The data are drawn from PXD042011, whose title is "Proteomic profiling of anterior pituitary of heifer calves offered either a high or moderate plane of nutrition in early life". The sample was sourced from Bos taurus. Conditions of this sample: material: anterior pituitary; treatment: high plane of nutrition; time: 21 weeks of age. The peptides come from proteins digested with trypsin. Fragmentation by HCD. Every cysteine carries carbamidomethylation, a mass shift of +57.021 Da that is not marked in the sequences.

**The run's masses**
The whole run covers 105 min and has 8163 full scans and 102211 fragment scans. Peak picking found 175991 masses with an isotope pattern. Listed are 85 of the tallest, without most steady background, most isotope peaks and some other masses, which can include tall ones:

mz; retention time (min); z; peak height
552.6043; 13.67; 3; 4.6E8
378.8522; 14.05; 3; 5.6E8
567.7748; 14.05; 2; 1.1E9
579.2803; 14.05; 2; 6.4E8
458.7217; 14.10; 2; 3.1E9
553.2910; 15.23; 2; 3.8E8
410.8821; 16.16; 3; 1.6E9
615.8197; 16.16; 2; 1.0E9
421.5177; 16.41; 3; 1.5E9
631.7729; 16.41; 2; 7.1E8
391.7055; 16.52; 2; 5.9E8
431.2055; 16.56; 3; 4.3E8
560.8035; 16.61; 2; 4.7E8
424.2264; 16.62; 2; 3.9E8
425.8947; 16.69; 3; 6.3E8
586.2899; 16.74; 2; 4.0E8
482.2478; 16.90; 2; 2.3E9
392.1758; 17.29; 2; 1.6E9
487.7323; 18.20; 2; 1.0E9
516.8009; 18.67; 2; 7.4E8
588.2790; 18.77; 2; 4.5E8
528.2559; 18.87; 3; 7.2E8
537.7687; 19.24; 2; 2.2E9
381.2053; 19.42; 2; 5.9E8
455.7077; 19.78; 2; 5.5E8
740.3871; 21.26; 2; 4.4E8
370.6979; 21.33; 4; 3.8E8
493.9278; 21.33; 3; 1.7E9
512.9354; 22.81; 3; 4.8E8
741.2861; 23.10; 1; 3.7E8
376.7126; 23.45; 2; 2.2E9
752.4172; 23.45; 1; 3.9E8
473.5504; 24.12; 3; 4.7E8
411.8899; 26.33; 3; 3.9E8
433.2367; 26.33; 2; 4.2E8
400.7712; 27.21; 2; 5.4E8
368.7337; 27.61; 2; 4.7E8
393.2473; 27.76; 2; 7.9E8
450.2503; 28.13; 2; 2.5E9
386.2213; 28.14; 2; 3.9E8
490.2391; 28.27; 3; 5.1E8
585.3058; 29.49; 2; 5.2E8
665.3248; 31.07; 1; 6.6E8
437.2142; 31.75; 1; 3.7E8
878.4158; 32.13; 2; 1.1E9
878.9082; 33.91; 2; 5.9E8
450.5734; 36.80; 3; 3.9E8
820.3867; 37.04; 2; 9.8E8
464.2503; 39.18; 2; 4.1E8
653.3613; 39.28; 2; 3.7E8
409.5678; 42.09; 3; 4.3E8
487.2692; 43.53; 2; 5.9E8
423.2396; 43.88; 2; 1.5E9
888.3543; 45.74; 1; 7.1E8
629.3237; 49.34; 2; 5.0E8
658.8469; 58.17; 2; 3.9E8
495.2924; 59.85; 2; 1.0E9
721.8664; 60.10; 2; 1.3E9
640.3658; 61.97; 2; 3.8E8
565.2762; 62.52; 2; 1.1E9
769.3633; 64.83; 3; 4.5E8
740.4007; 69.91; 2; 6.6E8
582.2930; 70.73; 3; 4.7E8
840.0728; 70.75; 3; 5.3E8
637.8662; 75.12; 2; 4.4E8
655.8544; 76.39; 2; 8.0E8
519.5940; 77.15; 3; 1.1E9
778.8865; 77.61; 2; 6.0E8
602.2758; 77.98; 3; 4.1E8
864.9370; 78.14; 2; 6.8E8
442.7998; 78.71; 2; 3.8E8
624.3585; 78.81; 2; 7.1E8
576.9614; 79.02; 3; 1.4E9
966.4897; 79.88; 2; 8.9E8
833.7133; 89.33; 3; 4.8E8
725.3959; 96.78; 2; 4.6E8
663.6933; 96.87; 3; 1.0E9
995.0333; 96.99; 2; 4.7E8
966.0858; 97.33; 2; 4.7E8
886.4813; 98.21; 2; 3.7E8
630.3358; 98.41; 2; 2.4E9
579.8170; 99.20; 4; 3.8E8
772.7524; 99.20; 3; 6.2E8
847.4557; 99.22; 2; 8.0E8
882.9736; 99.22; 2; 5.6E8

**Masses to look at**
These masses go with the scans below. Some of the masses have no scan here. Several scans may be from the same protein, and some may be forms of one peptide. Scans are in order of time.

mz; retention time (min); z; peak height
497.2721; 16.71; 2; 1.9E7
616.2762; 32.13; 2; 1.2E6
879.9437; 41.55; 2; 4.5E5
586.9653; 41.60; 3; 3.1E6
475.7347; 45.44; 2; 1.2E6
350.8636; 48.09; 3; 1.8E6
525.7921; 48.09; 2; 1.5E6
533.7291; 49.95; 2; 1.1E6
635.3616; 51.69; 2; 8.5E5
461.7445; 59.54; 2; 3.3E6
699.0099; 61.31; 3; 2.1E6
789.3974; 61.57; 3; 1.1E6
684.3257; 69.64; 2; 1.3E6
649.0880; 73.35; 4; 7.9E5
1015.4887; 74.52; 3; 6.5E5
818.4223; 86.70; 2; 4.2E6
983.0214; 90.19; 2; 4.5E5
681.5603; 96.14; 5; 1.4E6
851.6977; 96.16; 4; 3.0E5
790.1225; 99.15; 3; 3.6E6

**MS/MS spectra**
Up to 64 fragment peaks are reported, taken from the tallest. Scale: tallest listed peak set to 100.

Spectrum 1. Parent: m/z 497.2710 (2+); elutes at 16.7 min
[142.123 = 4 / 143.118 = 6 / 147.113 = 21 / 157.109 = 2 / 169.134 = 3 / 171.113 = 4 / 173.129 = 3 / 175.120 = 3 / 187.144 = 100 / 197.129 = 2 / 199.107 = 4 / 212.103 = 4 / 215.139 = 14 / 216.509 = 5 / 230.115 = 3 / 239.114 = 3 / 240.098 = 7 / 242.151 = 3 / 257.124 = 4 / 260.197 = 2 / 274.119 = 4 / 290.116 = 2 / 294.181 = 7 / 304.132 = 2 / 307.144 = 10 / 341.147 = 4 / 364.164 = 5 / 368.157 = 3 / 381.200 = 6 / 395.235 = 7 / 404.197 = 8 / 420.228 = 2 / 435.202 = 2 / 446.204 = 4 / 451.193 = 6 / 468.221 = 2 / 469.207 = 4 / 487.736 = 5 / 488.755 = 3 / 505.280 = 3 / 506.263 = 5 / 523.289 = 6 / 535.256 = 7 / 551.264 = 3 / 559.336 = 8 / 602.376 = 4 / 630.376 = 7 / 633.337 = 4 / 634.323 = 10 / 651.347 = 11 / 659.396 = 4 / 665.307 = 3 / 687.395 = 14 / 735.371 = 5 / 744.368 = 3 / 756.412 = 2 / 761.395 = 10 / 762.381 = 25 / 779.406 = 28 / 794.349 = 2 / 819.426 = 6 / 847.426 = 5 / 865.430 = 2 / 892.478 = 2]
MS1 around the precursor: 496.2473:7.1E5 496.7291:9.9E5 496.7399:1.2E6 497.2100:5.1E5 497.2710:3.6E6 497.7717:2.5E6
Proposed sequence: TLQQQTFK (probable); alternatively RIAAFAGCK (outside chance)
Peak assignments, assuming the first: y1+ (147.113), y2+ (294.181), y4+ (523.289), y5+ (651.347), y6+ (779.406), b2+ (215.139), b7+ (847.426), y4-H2O+ (505.280), y4-NH3+ (506.263), y5-H2O+ (633.337), y5-NH3+ (634.323), y6-H2O+ (761.395), y6-NH3+ (762.381), y6-H2O++ (381.200), b2-H2O+ (197.129), a2+ (187.144), parent-NH3++ (488.755), int(QT-H2O) (212.103), int(QT) (230.115), int(LQ) (242.151), int(QQ) (257.124)
Likely also present: TPENFPCK [z=2] - b2+ (199.107), y2+ (307.144), y3+ (404.197), y4+ (551.264), y5+ (665.307), y6+ (794.349)

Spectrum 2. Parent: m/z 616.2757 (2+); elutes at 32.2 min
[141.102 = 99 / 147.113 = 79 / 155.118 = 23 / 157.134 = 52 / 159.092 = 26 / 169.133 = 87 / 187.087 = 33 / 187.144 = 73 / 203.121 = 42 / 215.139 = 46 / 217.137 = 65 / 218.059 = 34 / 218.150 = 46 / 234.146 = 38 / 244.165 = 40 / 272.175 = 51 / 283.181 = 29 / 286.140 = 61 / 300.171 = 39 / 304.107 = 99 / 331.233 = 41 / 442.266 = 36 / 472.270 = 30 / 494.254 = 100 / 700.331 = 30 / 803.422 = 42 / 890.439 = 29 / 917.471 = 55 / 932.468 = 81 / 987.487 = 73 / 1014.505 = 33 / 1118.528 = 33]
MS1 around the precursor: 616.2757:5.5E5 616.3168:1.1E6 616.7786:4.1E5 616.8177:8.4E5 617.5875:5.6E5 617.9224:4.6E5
Proposed sequence: GCPDGLCPLDK (probable)
Peak assignments: y1+ (147.113), y4+ (472.270), y9+ (1014.505), b2+ (218.059)

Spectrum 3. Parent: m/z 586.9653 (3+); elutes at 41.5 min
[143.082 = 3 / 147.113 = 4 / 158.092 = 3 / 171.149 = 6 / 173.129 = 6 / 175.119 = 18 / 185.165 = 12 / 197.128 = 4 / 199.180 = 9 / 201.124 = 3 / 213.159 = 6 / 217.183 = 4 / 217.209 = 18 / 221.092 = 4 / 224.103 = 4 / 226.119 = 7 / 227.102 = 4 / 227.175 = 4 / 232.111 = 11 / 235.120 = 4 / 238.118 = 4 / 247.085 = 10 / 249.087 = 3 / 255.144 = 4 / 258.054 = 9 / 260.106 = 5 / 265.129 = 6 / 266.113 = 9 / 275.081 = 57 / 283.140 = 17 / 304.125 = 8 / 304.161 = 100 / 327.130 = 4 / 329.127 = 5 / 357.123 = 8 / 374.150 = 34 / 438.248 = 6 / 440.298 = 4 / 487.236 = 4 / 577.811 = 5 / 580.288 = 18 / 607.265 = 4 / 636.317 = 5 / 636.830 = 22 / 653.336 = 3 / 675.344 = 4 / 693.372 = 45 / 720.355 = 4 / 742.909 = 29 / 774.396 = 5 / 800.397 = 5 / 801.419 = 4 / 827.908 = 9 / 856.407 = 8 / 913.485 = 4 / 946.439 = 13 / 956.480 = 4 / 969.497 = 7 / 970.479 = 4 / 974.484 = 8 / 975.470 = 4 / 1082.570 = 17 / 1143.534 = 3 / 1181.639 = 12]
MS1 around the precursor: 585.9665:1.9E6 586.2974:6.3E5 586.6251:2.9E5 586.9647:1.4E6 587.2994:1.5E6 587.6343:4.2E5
Proposed sequence: NCVLLGRPEISTDER (secure)
Peak assignments: y1+ (175.119), y2+ (304.161), y5+ (607.265), y6+ (720.355), y8+ (946.439), y10++ (580.288), y11++ (636.830), y12++ (693.372), y13++ (742.909), b2+ (275.081), b3+ (374.150), b4+ (487.236), y1-NH3+ (158.092), b2-NH3+ (258.054), b3-NH3+ (357.123), a2+ (247.085), int(IS-CO) (173.129), int(VL-CO) (185.165), int(LL-CO) (199.180), int(IS) (201.124), int(VL) (213.159), int(PE) (227.102), int(LL) (227.175), int(CV-CO) (232.111), int(CV) (260.106), int(LLGR) (440.298)

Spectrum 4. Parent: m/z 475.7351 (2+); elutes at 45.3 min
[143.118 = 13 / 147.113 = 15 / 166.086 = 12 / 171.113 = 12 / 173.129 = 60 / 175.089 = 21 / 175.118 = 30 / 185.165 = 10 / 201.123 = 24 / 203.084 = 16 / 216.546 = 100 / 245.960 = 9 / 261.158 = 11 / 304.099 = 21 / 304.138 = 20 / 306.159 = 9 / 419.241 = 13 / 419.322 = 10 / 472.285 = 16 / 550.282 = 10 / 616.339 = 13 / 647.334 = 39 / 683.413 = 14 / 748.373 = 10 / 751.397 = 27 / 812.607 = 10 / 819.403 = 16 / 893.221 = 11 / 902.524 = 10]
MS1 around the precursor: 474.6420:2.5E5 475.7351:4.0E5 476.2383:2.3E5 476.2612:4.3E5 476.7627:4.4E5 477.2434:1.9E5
Proposed sequence: MATPMLMR (secure)
Peak assignments: y1+ (175.118), y2+ (306.159), y3+ (419.241), y4+ (550.282), y5+ (647.334), b2+ (203.084), a2+ (175.089)

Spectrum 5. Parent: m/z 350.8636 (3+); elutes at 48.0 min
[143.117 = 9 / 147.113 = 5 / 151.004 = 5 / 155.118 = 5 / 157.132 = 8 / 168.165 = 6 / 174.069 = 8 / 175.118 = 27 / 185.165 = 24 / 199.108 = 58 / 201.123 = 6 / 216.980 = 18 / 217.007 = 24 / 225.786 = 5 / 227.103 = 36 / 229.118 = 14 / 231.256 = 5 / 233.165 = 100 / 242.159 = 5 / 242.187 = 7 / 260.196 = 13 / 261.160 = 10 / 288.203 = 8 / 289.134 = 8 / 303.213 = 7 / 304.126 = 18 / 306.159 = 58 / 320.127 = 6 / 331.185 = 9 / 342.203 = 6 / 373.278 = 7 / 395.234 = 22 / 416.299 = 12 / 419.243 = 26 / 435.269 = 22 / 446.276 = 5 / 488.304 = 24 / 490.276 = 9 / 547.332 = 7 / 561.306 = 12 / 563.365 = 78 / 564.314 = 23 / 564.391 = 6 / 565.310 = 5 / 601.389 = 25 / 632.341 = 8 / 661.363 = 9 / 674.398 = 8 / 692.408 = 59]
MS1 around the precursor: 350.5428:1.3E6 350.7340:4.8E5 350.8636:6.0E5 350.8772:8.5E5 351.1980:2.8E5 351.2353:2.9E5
Proposed sequence: KIGFDAIMR (secure)
Peak assignments: y1+ (175.118), y2+ (306.159), y3+ (419.243), y4+ (490.276), b2+ (242.187), b4+ (446.276), b5+ (561.306), b6+ (632.341), y2-NH3+ (289.134)

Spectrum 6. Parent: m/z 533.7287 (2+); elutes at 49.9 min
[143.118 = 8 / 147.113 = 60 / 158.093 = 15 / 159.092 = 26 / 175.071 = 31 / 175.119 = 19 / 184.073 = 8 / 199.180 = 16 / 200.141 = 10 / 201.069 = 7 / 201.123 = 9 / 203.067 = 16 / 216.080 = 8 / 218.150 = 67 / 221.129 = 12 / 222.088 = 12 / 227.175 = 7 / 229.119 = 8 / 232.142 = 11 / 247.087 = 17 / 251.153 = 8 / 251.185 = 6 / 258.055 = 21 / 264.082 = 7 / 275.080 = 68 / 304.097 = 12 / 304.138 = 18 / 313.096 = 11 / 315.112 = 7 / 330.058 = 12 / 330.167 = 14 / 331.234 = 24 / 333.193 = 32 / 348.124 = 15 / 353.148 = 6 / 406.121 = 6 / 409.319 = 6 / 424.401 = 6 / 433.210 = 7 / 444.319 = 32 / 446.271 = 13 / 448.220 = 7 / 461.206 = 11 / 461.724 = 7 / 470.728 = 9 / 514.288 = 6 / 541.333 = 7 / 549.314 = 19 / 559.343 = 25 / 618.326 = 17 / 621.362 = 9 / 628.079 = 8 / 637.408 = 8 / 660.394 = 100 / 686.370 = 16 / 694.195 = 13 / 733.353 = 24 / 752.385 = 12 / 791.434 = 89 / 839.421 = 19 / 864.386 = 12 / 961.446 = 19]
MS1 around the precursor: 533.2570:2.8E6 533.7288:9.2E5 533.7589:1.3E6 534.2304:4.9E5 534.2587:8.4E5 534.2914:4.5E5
Proposed sequence: DSMDGLDWK (secure)
Peak assignments: y1+ (147.113), y2+ (333.193), y3+ (448.220), y5+ (618.326), y6+ (733.353), y7+ (864.386), b2+ (203.067), a2+ (175.071), immonium W (159.092)
Likely also present: NCMTDLLAK [z=2] - y2+ (218.150), b2+ (275.080), y3+ (331.234), b3+ (406.121), y4+ (444.319), y5+ (559.343), y6+ (660.394), y7+ (791.434)

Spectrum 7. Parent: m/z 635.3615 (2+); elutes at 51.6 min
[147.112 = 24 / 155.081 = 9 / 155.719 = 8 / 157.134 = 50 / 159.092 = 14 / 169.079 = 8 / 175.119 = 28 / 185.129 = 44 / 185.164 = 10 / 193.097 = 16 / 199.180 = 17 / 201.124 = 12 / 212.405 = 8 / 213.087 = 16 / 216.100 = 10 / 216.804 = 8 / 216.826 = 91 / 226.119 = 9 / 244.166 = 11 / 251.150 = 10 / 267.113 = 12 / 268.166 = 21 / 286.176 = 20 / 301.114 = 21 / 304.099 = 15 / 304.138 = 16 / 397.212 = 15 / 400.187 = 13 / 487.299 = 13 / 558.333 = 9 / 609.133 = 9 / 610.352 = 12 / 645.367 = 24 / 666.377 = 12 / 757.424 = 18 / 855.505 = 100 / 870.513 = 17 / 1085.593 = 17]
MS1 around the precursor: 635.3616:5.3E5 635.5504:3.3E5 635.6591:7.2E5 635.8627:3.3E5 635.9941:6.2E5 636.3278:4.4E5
Proposed sequence: ALTEPLSAAQLR (secure)
Peak assignments: y1+ (175.119), y4+ (487.299), y5+ (558.333), y6+ (645.367), y8+ (855.505), y10+ (1085.593), b2+ (185.129), b3+ (286.176), b3-H2O+ (268.166), a2+ (157.134), int(LS) (201.124)
Likely also present: DGQVIFPAPTPK [z=2] - y1+ (147.112), y2+ (244.166), b3+ (301.114), y6+ (610.352), y7+ (757.424), y8+ (870.513)

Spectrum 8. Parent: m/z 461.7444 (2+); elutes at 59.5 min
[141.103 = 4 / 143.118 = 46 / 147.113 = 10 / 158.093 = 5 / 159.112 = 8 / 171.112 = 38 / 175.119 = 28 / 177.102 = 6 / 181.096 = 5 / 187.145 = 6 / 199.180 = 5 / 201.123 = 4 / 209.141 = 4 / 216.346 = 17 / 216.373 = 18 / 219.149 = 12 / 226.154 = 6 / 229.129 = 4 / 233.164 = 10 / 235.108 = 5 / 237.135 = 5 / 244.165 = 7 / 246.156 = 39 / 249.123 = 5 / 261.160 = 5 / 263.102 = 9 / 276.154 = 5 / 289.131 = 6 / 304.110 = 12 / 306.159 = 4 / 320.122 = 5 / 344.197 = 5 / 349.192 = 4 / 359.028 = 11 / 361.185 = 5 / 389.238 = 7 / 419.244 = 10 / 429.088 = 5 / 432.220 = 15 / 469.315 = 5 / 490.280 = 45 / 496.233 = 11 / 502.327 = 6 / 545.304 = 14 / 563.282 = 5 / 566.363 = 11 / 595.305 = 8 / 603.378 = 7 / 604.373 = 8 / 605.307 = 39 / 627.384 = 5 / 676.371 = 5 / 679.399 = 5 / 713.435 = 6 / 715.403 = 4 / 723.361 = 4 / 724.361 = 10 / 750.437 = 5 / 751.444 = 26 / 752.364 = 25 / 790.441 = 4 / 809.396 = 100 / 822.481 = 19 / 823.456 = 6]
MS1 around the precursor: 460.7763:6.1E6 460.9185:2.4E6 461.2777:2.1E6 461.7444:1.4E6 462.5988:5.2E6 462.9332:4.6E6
Relative to scan 5, this peptide measures about 128.09 Da lighter. Shared peaks include scan 5's y1+, y2+, y3+ and y4+.
Proposed sequence: IGFDAIMR (secure)
Peak assignments: y1+ (175.119), y2+ (306.159), y3+ (419.244), y4+ (490.280), y5+ (605.307), y7+ (809.396), b2+ (171.112), y1-NH3+ (158.093), y2-NH3+ (289.131), a2+ (143.118), int(FD-CO) (235.108), int(FD) (263.102), int(GFD) (320.122)
Likely also present: HVGMAVAGLLADAR [z=3] - b2+ (237.135), y2+ (246.156), y3+ (361.185), y4+ (432.220), b5+ (496.233), y5+ (545.304), b6+ (595.305), b8+ (723.361)

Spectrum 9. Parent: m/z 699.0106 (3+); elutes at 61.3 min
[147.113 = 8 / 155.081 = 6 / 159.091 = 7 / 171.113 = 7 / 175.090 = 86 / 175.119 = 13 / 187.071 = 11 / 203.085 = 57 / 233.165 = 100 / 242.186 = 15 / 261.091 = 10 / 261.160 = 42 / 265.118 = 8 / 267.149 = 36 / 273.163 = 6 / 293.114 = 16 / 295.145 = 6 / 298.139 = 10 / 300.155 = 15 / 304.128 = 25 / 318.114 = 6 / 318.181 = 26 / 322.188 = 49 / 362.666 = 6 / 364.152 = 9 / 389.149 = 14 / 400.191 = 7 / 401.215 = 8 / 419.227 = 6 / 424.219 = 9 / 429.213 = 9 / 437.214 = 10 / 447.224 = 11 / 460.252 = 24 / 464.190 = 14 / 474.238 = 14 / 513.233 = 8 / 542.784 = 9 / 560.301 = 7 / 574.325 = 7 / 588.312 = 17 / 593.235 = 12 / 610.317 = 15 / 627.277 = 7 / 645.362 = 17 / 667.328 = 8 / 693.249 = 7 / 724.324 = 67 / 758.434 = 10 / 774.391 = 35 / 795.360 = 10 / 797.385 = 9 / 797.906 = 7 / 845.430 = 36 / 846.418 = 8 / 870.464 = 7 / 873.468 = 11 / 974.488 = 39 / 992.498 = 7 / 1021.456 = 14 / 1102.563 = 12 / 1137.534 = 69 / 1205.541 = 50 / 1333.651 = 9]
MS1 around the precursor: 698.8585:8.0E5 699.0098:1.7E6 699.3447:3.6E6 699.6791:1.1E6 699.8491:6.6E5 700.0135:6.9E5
Proposed sequence: AMEGIFIKPSPEAPGGHDEL (secure)
Peak assignments: y4+ (513.233), y6+ (627.277), y7+ (724.324), y7++ (362.666), y8+ (795.360), y10+ (1021.456), y12+ (1205.541), y13+ (1333.651), y13++ (667.328), y15++ (797.385), b2+ (203.085), b4+ (389.149), y16-NH3++ (845.430), b8-NH3+ (873.468), a2+ (175.090), a3+ (304.128), int(PEA) (298.139), int(EGI) (300.155), int(MEG) (318.114), int(GIF) (318.181), int(EGIF) (447.224), int(PGGHD) (464.190), int(PGGHDE) (593.235)

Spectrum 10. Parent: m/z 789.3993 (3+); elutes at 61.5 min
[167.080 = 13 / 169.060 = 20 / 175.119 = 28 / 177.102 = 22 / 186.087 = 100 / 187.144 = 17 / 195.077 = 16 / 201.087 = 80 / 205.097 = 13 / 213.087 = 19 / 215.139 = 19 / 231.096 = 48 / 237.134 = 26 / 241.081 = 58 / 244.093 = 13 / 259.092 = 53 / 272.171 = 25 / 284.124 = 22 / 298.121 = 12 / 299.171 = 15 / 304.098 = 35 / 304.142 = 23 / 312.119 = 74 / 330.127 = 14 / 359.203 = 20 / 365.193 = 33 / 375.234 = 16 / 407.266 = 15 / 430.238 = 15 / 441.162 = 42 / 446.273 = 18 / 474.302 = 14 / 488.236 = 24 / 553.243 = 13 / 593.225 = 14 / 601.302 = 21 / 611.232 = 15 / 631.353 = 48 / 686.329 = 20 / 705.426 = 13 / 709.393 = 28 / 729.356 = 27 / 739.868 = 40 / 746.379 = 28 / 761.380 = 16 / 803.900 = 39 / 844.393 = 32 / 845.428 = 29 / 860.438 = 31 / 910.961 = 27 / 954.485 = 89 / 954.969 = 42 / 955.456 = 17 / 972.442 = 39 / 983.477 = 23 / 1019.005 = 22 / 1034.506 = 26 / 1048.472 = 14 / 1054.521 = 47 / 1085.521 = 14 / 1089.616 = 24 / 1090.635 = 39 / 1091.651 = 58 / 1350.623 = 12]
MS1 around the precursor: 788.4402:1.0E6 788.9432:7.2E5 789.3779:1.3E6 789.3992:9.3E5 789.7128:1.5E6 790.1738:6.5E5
Proposed sequence: GQIPPLVTTDCVIQDQGNASPR (secure)
Peak assignments: y1+ (175.119), y2+ (272.171), y3+ (359.203), y4+ (430.238), y6+ (601.302), y7+ (729.356), y8+ (844.393), y9+ (972.442), y10+ (1085.521), y19++ (1034.506), b2+ (186.087), b3+ (299.171), b7+ (705.426), b2-NH3+ (169.060), int(PPLV) (407.266)
Likely also present: EEAESTLQSFRQDVDNASLAR [z=3] - b2+ (259.092), b3+ (330.127), y4+ (446.273), y6+ (631.353), y7+ (746.379)

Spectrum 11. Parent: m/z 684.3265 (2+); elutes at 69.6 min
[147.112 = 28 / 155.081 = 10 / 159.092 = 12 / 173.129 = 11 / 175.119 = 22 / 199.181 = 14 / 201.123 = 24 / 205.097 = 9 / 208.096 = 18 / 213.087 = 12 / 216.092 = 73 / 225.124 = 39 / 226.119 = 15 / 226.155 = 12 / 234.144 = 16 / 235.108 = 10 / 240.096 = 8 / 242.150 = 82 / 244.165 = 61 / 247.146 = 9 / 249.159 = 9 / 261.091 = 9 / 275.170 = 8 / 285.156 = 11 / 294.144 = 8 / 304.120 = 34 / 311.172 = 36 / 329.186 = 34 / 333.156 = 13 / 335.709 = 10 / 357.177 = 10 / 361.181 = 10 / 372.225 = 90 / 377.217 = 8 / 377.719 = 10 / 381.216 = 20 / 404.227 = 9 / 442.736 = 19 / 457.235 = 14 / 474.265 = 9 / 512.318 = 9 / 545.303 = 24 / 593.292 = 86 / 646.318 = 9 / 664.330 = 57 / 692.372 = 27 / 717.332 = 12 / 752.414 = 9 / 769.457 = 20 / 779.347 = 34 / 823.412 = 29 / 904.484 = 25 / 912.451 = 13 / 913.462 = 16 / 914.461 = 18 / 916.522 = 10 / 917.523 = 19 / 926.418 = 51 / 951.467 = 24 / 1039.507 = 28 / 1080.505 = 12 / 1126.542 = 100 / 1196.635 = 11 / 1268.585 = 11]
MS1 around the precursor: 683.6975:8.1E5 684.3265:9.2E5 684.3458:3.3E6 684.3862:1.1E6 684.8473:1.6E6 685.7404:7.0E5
Proposed sequence: VGMEQMFALGER (probable)
Peak assignments: y1+ (175.119), y3+ (361.181), y4+ (474.265), y5+ (545.303), y6+ (692.372), y7+ (823.412), y8+ (951.467), y9+ (1080.505), y11+ (1268.585), y4-NH3+ (457.235)
Likely also present: LQSLFDAPDFSK [z=2] - y1+ (147.112), y2+ (234.144), b2+ (242.150), y3+ (381.216), y5+ (593.292), y6+ (664.330), y8+ (926.418), y9+ (1039.507), y10+ (1126.542)

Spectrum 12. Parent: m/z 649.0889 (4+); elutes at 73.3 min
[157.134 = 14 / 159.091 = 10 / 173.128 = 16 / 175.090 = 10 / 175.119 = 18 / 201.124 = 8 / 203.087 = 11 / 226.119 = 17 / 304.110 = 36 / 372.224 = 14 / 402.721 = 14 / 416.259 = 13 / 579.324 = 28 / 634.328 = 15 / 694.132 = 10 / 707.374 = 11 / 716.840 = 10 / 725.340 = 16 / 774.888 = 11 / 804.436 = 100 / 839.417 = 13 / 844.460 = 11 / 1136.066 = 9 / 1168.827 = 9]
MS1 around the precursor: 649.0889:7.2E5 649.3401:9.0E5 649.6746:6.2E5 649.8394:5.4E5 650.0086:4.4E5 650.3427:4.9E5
Proposed sequence: EQLHFGRPSSYFVQLPQYIQR (probable)
Peak assignments: y1+ (175.119), y3+ (416.259), y4+ (579.324), y5+ (707.374), y6+ (804.436), y6++ (402.721), b12++ (725.340), b13++ (774.888), b12-NH3++ (716.840), int(PQ) (226.119)

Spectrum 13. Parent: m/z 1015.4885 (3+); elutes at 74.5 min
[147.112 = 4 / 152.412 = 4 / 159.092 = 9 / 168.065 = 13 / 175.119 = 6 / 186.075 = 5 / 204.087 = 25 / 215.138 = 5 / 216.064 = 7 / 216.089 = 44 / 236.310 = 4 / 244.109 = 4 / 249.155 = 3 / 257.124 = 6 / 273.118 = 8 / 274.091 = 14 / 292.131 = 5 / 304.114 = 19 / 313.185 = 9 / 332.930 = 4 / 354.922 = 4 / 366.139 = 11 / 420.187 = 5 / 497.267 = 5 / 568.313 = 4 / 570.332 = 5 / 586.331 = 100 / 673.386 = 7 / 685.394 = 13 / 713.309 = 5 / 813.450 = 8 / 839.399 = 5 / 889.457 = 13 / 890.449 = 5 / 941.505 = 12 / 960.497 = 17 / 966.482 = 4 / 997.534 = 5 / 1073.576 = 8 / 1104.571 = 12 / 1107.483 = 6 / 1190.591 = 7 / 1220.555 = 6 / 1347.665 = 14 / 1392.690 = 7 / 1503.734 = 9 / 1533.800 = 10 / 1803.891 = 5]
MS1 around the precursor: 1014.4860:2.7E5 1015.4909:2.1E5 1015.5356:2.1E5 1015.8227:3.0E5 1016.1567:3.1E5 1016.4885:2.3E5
Proposed sequence: VSITCSGSSNNIGSYAVGWYQQVPGSGLR (probable)
Peak assignments: y1+ (175.119), y6+ (586.331), y7+ (685.394), y8+ (813.450), y9+ (941.505), y10+ (1104.571), y12+ (1347.665), b11+ (1107.483), b12+ (1220.555), y6-H2O+ (568.313), y18-H2O++ (960.497), y23-NH3++ (1190.591), int(IT) (215.138), int(GW) (244.109), int(QQ) (257.124), int(YQQ) (420.187), immonium W (159.092)

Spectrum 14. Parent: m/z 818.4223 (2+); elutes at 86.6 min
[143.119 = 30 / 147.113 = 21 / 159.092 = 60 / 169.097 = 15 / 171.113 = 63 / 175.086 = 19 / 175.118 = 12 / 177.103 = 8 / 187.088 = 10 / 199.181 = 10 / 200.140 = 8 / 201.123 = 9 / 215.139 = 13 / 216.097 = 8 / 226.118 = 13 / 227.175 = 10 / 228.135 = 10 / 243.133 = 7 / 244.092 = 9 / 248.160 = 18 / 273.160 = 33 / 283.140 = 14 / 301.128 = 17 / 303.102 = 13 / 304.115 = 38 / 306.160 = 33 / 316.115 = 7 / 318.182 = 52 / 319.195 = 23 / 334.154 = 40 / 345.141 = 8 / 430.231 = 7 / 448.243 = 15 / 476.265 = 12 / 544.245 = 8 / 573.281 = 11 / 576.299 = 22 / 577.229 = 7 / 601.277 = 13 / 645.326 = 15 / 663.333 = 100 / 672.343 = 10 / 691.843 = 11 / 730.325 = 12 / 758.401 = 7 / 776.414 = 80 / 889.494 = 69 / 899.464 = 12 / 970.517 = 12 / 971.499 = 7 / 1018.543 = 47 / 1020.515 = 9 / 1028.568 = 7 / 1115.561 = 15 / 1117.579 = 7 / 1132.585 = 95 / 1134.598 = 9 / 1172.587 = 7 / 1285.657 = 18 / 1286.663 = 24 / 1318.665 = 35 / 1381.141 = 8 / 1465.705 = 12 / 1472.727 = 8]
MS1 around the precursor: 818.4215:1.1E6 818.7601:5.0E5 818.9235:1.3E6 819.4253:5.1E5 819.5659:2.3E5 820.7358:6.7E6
Proposed sequence: VAFWNELLSQEATK (secure)
Peak assignments: y1+ (147.113), y2+ (248.160), y3+ (319.195), y4+ (448.243), y5+ (576.299), y6+ (663.333), y7+ (776.414), y8+ (889.494), y9+ (1018.543), y10+ (1132.585), y11+ (1318.665), b2+ (171.113), b3+ (318.182), y4-H2O+ (430.231), y6-H2O+ (645.326), y7-H2O+ (758.401), y10-NH3+ (1115.561), b5-NH3+ (601.277), b6-NH3+ (730.325), a2+ (143.119), int(LL-CO) (199.181), int(LS) (201.123), int(EL-CO) (215.139), int(SQ) (216.097), int(LL) (227.175), int(EL) (243.133), int(NE) (244.092), int(WN) (301.128), int(FW-CO) (306.160), int(FW) (334.154), int(SQE) (345.141), immonium W (159.092)

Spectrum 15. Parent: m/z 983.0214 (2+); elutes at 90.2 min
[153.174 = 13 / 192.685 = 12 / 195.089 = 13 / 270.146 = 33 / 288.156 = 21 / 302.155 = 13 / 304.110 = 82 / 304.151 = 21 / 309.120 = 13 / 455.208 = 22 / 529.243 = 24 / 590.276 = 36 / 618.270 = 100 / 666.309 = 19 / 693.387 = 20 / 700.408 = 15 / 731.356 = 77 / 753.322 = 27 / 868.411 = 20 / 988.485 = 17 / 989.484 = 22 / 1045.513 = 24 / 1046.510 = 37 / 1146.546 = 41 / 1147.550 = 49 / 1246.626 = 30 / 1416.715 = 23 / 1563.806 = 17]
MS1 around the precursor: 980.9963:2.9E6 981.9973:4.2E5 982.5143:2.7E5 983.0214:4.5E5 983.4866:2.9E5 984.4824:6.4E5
Proposed sequence: TSVLFGLVTGPENQFTPR as its M+2 isotope (uncertain)
Peak assignments: y8+ (988.485), y9+ (1045.513), y10+ (1146.546), b3+ (288.156), b3-H2O+ (270.146), b7-H2O+ (700.408), y8+ M+1 (989.484), y9+ M+1 (1046.510), y10+ M+1 (1147.550)

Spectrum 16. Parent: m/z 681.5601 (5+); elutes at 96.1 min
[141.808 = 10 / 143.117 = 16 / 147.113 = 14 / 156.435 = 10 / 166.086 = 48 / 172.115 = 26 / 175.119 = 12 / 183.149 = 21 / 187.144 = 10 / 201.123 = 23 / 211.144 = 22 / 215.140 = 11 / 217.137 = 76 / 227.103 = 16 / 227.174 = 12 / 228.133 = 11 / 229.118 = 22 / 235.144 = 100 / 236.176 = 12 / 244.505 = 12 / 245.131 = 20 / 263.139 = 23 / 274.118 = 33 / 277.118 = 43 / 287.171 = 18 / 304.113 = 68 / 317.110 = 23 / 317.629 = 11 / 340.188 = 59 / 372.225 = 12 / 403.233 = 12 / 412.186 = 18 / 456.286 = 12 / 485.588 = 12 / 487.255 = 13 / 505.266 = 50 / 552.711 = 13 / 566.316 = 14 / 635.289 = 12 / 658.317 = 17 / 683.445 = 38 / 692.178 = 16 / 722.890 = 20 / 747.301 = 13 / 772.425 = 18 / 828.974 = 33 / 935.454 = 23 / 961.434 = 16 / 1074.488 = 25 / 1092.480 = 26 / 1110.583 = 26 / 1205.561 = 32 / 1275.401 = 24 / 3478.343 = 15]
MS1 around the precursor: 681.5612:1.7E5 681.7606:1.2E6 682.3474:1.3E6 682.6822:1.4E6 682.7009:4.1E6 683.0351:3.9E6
Proposed sequence: MLEGPHYYTILDSGGIIVAIEHSSHPINVIK (probable)
Peak assignments: y1+ (147.113), y6+ (683.445), y10++ (566.316), y13++ (722.890), y14++ (772.425), y15++ (828.974), b2+ (245.131), b9+ (1092.480), b10+ (1205.561), y4-NH3+ (456.286), a2+ (217.137), int(GGI) (228.133), int(DSGG) (317.110)

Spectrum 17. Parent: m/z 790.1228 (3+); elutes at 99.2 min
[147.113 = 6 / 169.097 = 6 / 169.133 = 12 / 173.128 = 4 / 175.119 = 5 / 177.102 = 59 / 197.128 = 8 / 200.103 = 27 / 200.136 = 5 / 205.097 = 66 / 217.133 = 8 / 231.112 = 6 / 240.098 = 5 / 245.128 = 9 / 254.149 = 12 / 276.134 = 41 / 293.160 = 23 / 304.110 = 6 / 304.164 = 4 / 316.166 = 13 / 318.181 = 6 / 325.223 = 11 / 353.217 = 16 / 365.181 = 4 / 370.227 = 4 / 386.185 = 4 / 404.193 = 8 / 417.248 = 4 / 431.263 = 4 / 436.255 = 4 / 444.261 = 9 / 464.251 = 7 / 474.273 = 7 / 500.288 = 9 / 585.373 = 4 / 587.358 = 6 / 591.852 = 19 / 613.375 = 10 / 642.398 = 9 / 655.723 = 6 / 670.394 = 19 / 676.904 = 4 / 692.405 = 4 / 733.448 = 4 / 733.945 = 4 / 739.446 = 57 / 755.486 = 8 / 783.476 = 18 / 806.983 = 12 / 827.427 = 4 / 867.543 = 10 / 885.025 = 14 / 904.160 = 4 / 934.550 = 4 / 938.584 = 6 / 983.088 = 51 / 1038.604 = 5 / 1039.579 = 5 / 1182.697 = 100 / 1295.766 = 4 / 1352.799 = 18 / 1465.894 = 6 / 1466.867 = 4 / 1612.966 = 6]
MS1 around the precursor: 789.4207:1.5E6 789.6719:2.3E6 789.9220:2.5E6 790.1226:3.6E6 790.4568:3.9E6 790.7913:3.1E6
Proposed sequence: GFAQPVGVFLGIPFAKPPLGSLR (secure)
Peak assignments: y1+ (175.119), y6+ (642.398), y7+ (739.446), y7++ (370.227), y8+ (867.543), y9+ (938.584), y11+ (1182.697), y11++ (591.852), y13+ (1352.799), y13++ (676.904), y14+ (1465.894), y14++ (733.448), y15+ (1612.966), y15++ (806.983), y17++ (885.025), y18++ (934.550), y19++ (983.088), b2+ (205.097), b3+ (276.134), b4+ (404.193), y20-NH3++ (1038.604), b4-H2O+ (386.185), a2+ (177.102), int(PV-CO) (169.133), int(PV) (197.128), int(AQ) (200.103), int(PF-CO) (217.133), int(PF) (245.128), int(PVG) (254.149), int(GVF) (304.164), int(PFA) (316.166), int(FLG) (318.181), int(PVGV) (353.217), int(GVFL) (417.248), int(FLGI) (431.263), int(PFAK) (444.261), int(PVGVF) (500.288), int(PVGVFL) (613.375), y14++ M+1 (733.945)

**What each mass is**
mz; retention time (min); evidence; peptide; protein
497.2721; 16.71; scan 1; TLQQQTFK; RAD23B (or a close relative)
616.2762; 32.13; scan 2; GCPDGLCPLDK; ACP6
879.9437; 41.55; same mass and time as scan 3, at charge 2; NCVLLGRPEISTDER; SEC24D
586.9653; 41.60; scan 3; NCVLLGRPEISTDER; SEC24D
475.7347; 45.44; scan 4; MATPMLMR; CD74
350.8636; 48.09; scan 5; KIGFDAIMR; SEC24D
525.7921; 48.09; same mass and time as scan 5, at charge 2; KIGFDAIMR; SEC24D
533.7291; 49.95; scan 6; DSMDGLDWK; CD74
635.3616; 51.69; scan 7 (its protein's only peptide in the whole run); ALTEPLSAAQLR; CHPT1 (rests on one peptide)
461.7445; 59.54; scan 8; IGFDAIMR; SEC24D
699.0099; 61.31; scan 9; AMEGIFIKPSPEAPGGHDEL; SDF2L1
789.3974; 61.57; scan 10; GQIPPLVTTDCVIQDQGNASPR; SEC24D
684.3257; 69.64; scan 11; VGMEQMFALGER; ACP6
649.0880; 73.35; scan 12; EQLHFGRPSSYFVQLPQYIQR; KYAT1
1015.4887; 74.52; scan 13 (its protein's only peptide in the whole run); VSITCSGSSNNIGSYAVGWYQQVPGSGLR; Ig lamda chain variable region (A0A6B9SBU4) (rests on one peptide)
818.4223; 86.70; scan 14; VAFWNELLSQEATK; BREH1
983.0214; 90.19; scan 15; TSVLFGLVTGPENQFTPR as its M+2 isotope (uncertain); COG1, if the peptide is right
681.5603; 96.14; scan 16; MLEGPHYYTILDSGGIIVAIEHSSHPINVIK; SORT1
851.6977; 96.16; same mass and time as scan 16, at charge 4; MLEGPHYYTILDSGGIIVAIEHSSHPINVIK; SORT1
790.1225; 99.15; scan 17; GFAQPVGVFLGIPFAKPPLGSLR; BREH1

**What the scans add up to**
- Scans 2 and 11: 2 peptides of Lysophosphatidic acid phosphatase type 6 (ACP6, A6H757). These scans cover residues 128-139 and 388-398 of its 429 residues.
- Scans 3, 5, 8 and 10: 4 peptides of SEC24 homolog D, COPII coat complex component (SEC24D, F1MV07). These scans cover residues 290-311, 685-693 and 853-867 of its 1033 residues.
- Scans 4 and 6: 2 peptides of Ia antigen-associated invariant chain (CD74, A0A3Q1MEG8). These scans cover residues 93-100 and 153-161 of its 268 residues.
- Scans 14 and 17: 2 peptides of Carboxylic ester hydrolase (BREH1, F6RL89). These scans cover residues 43-65 and 544-557 of its 567 residues.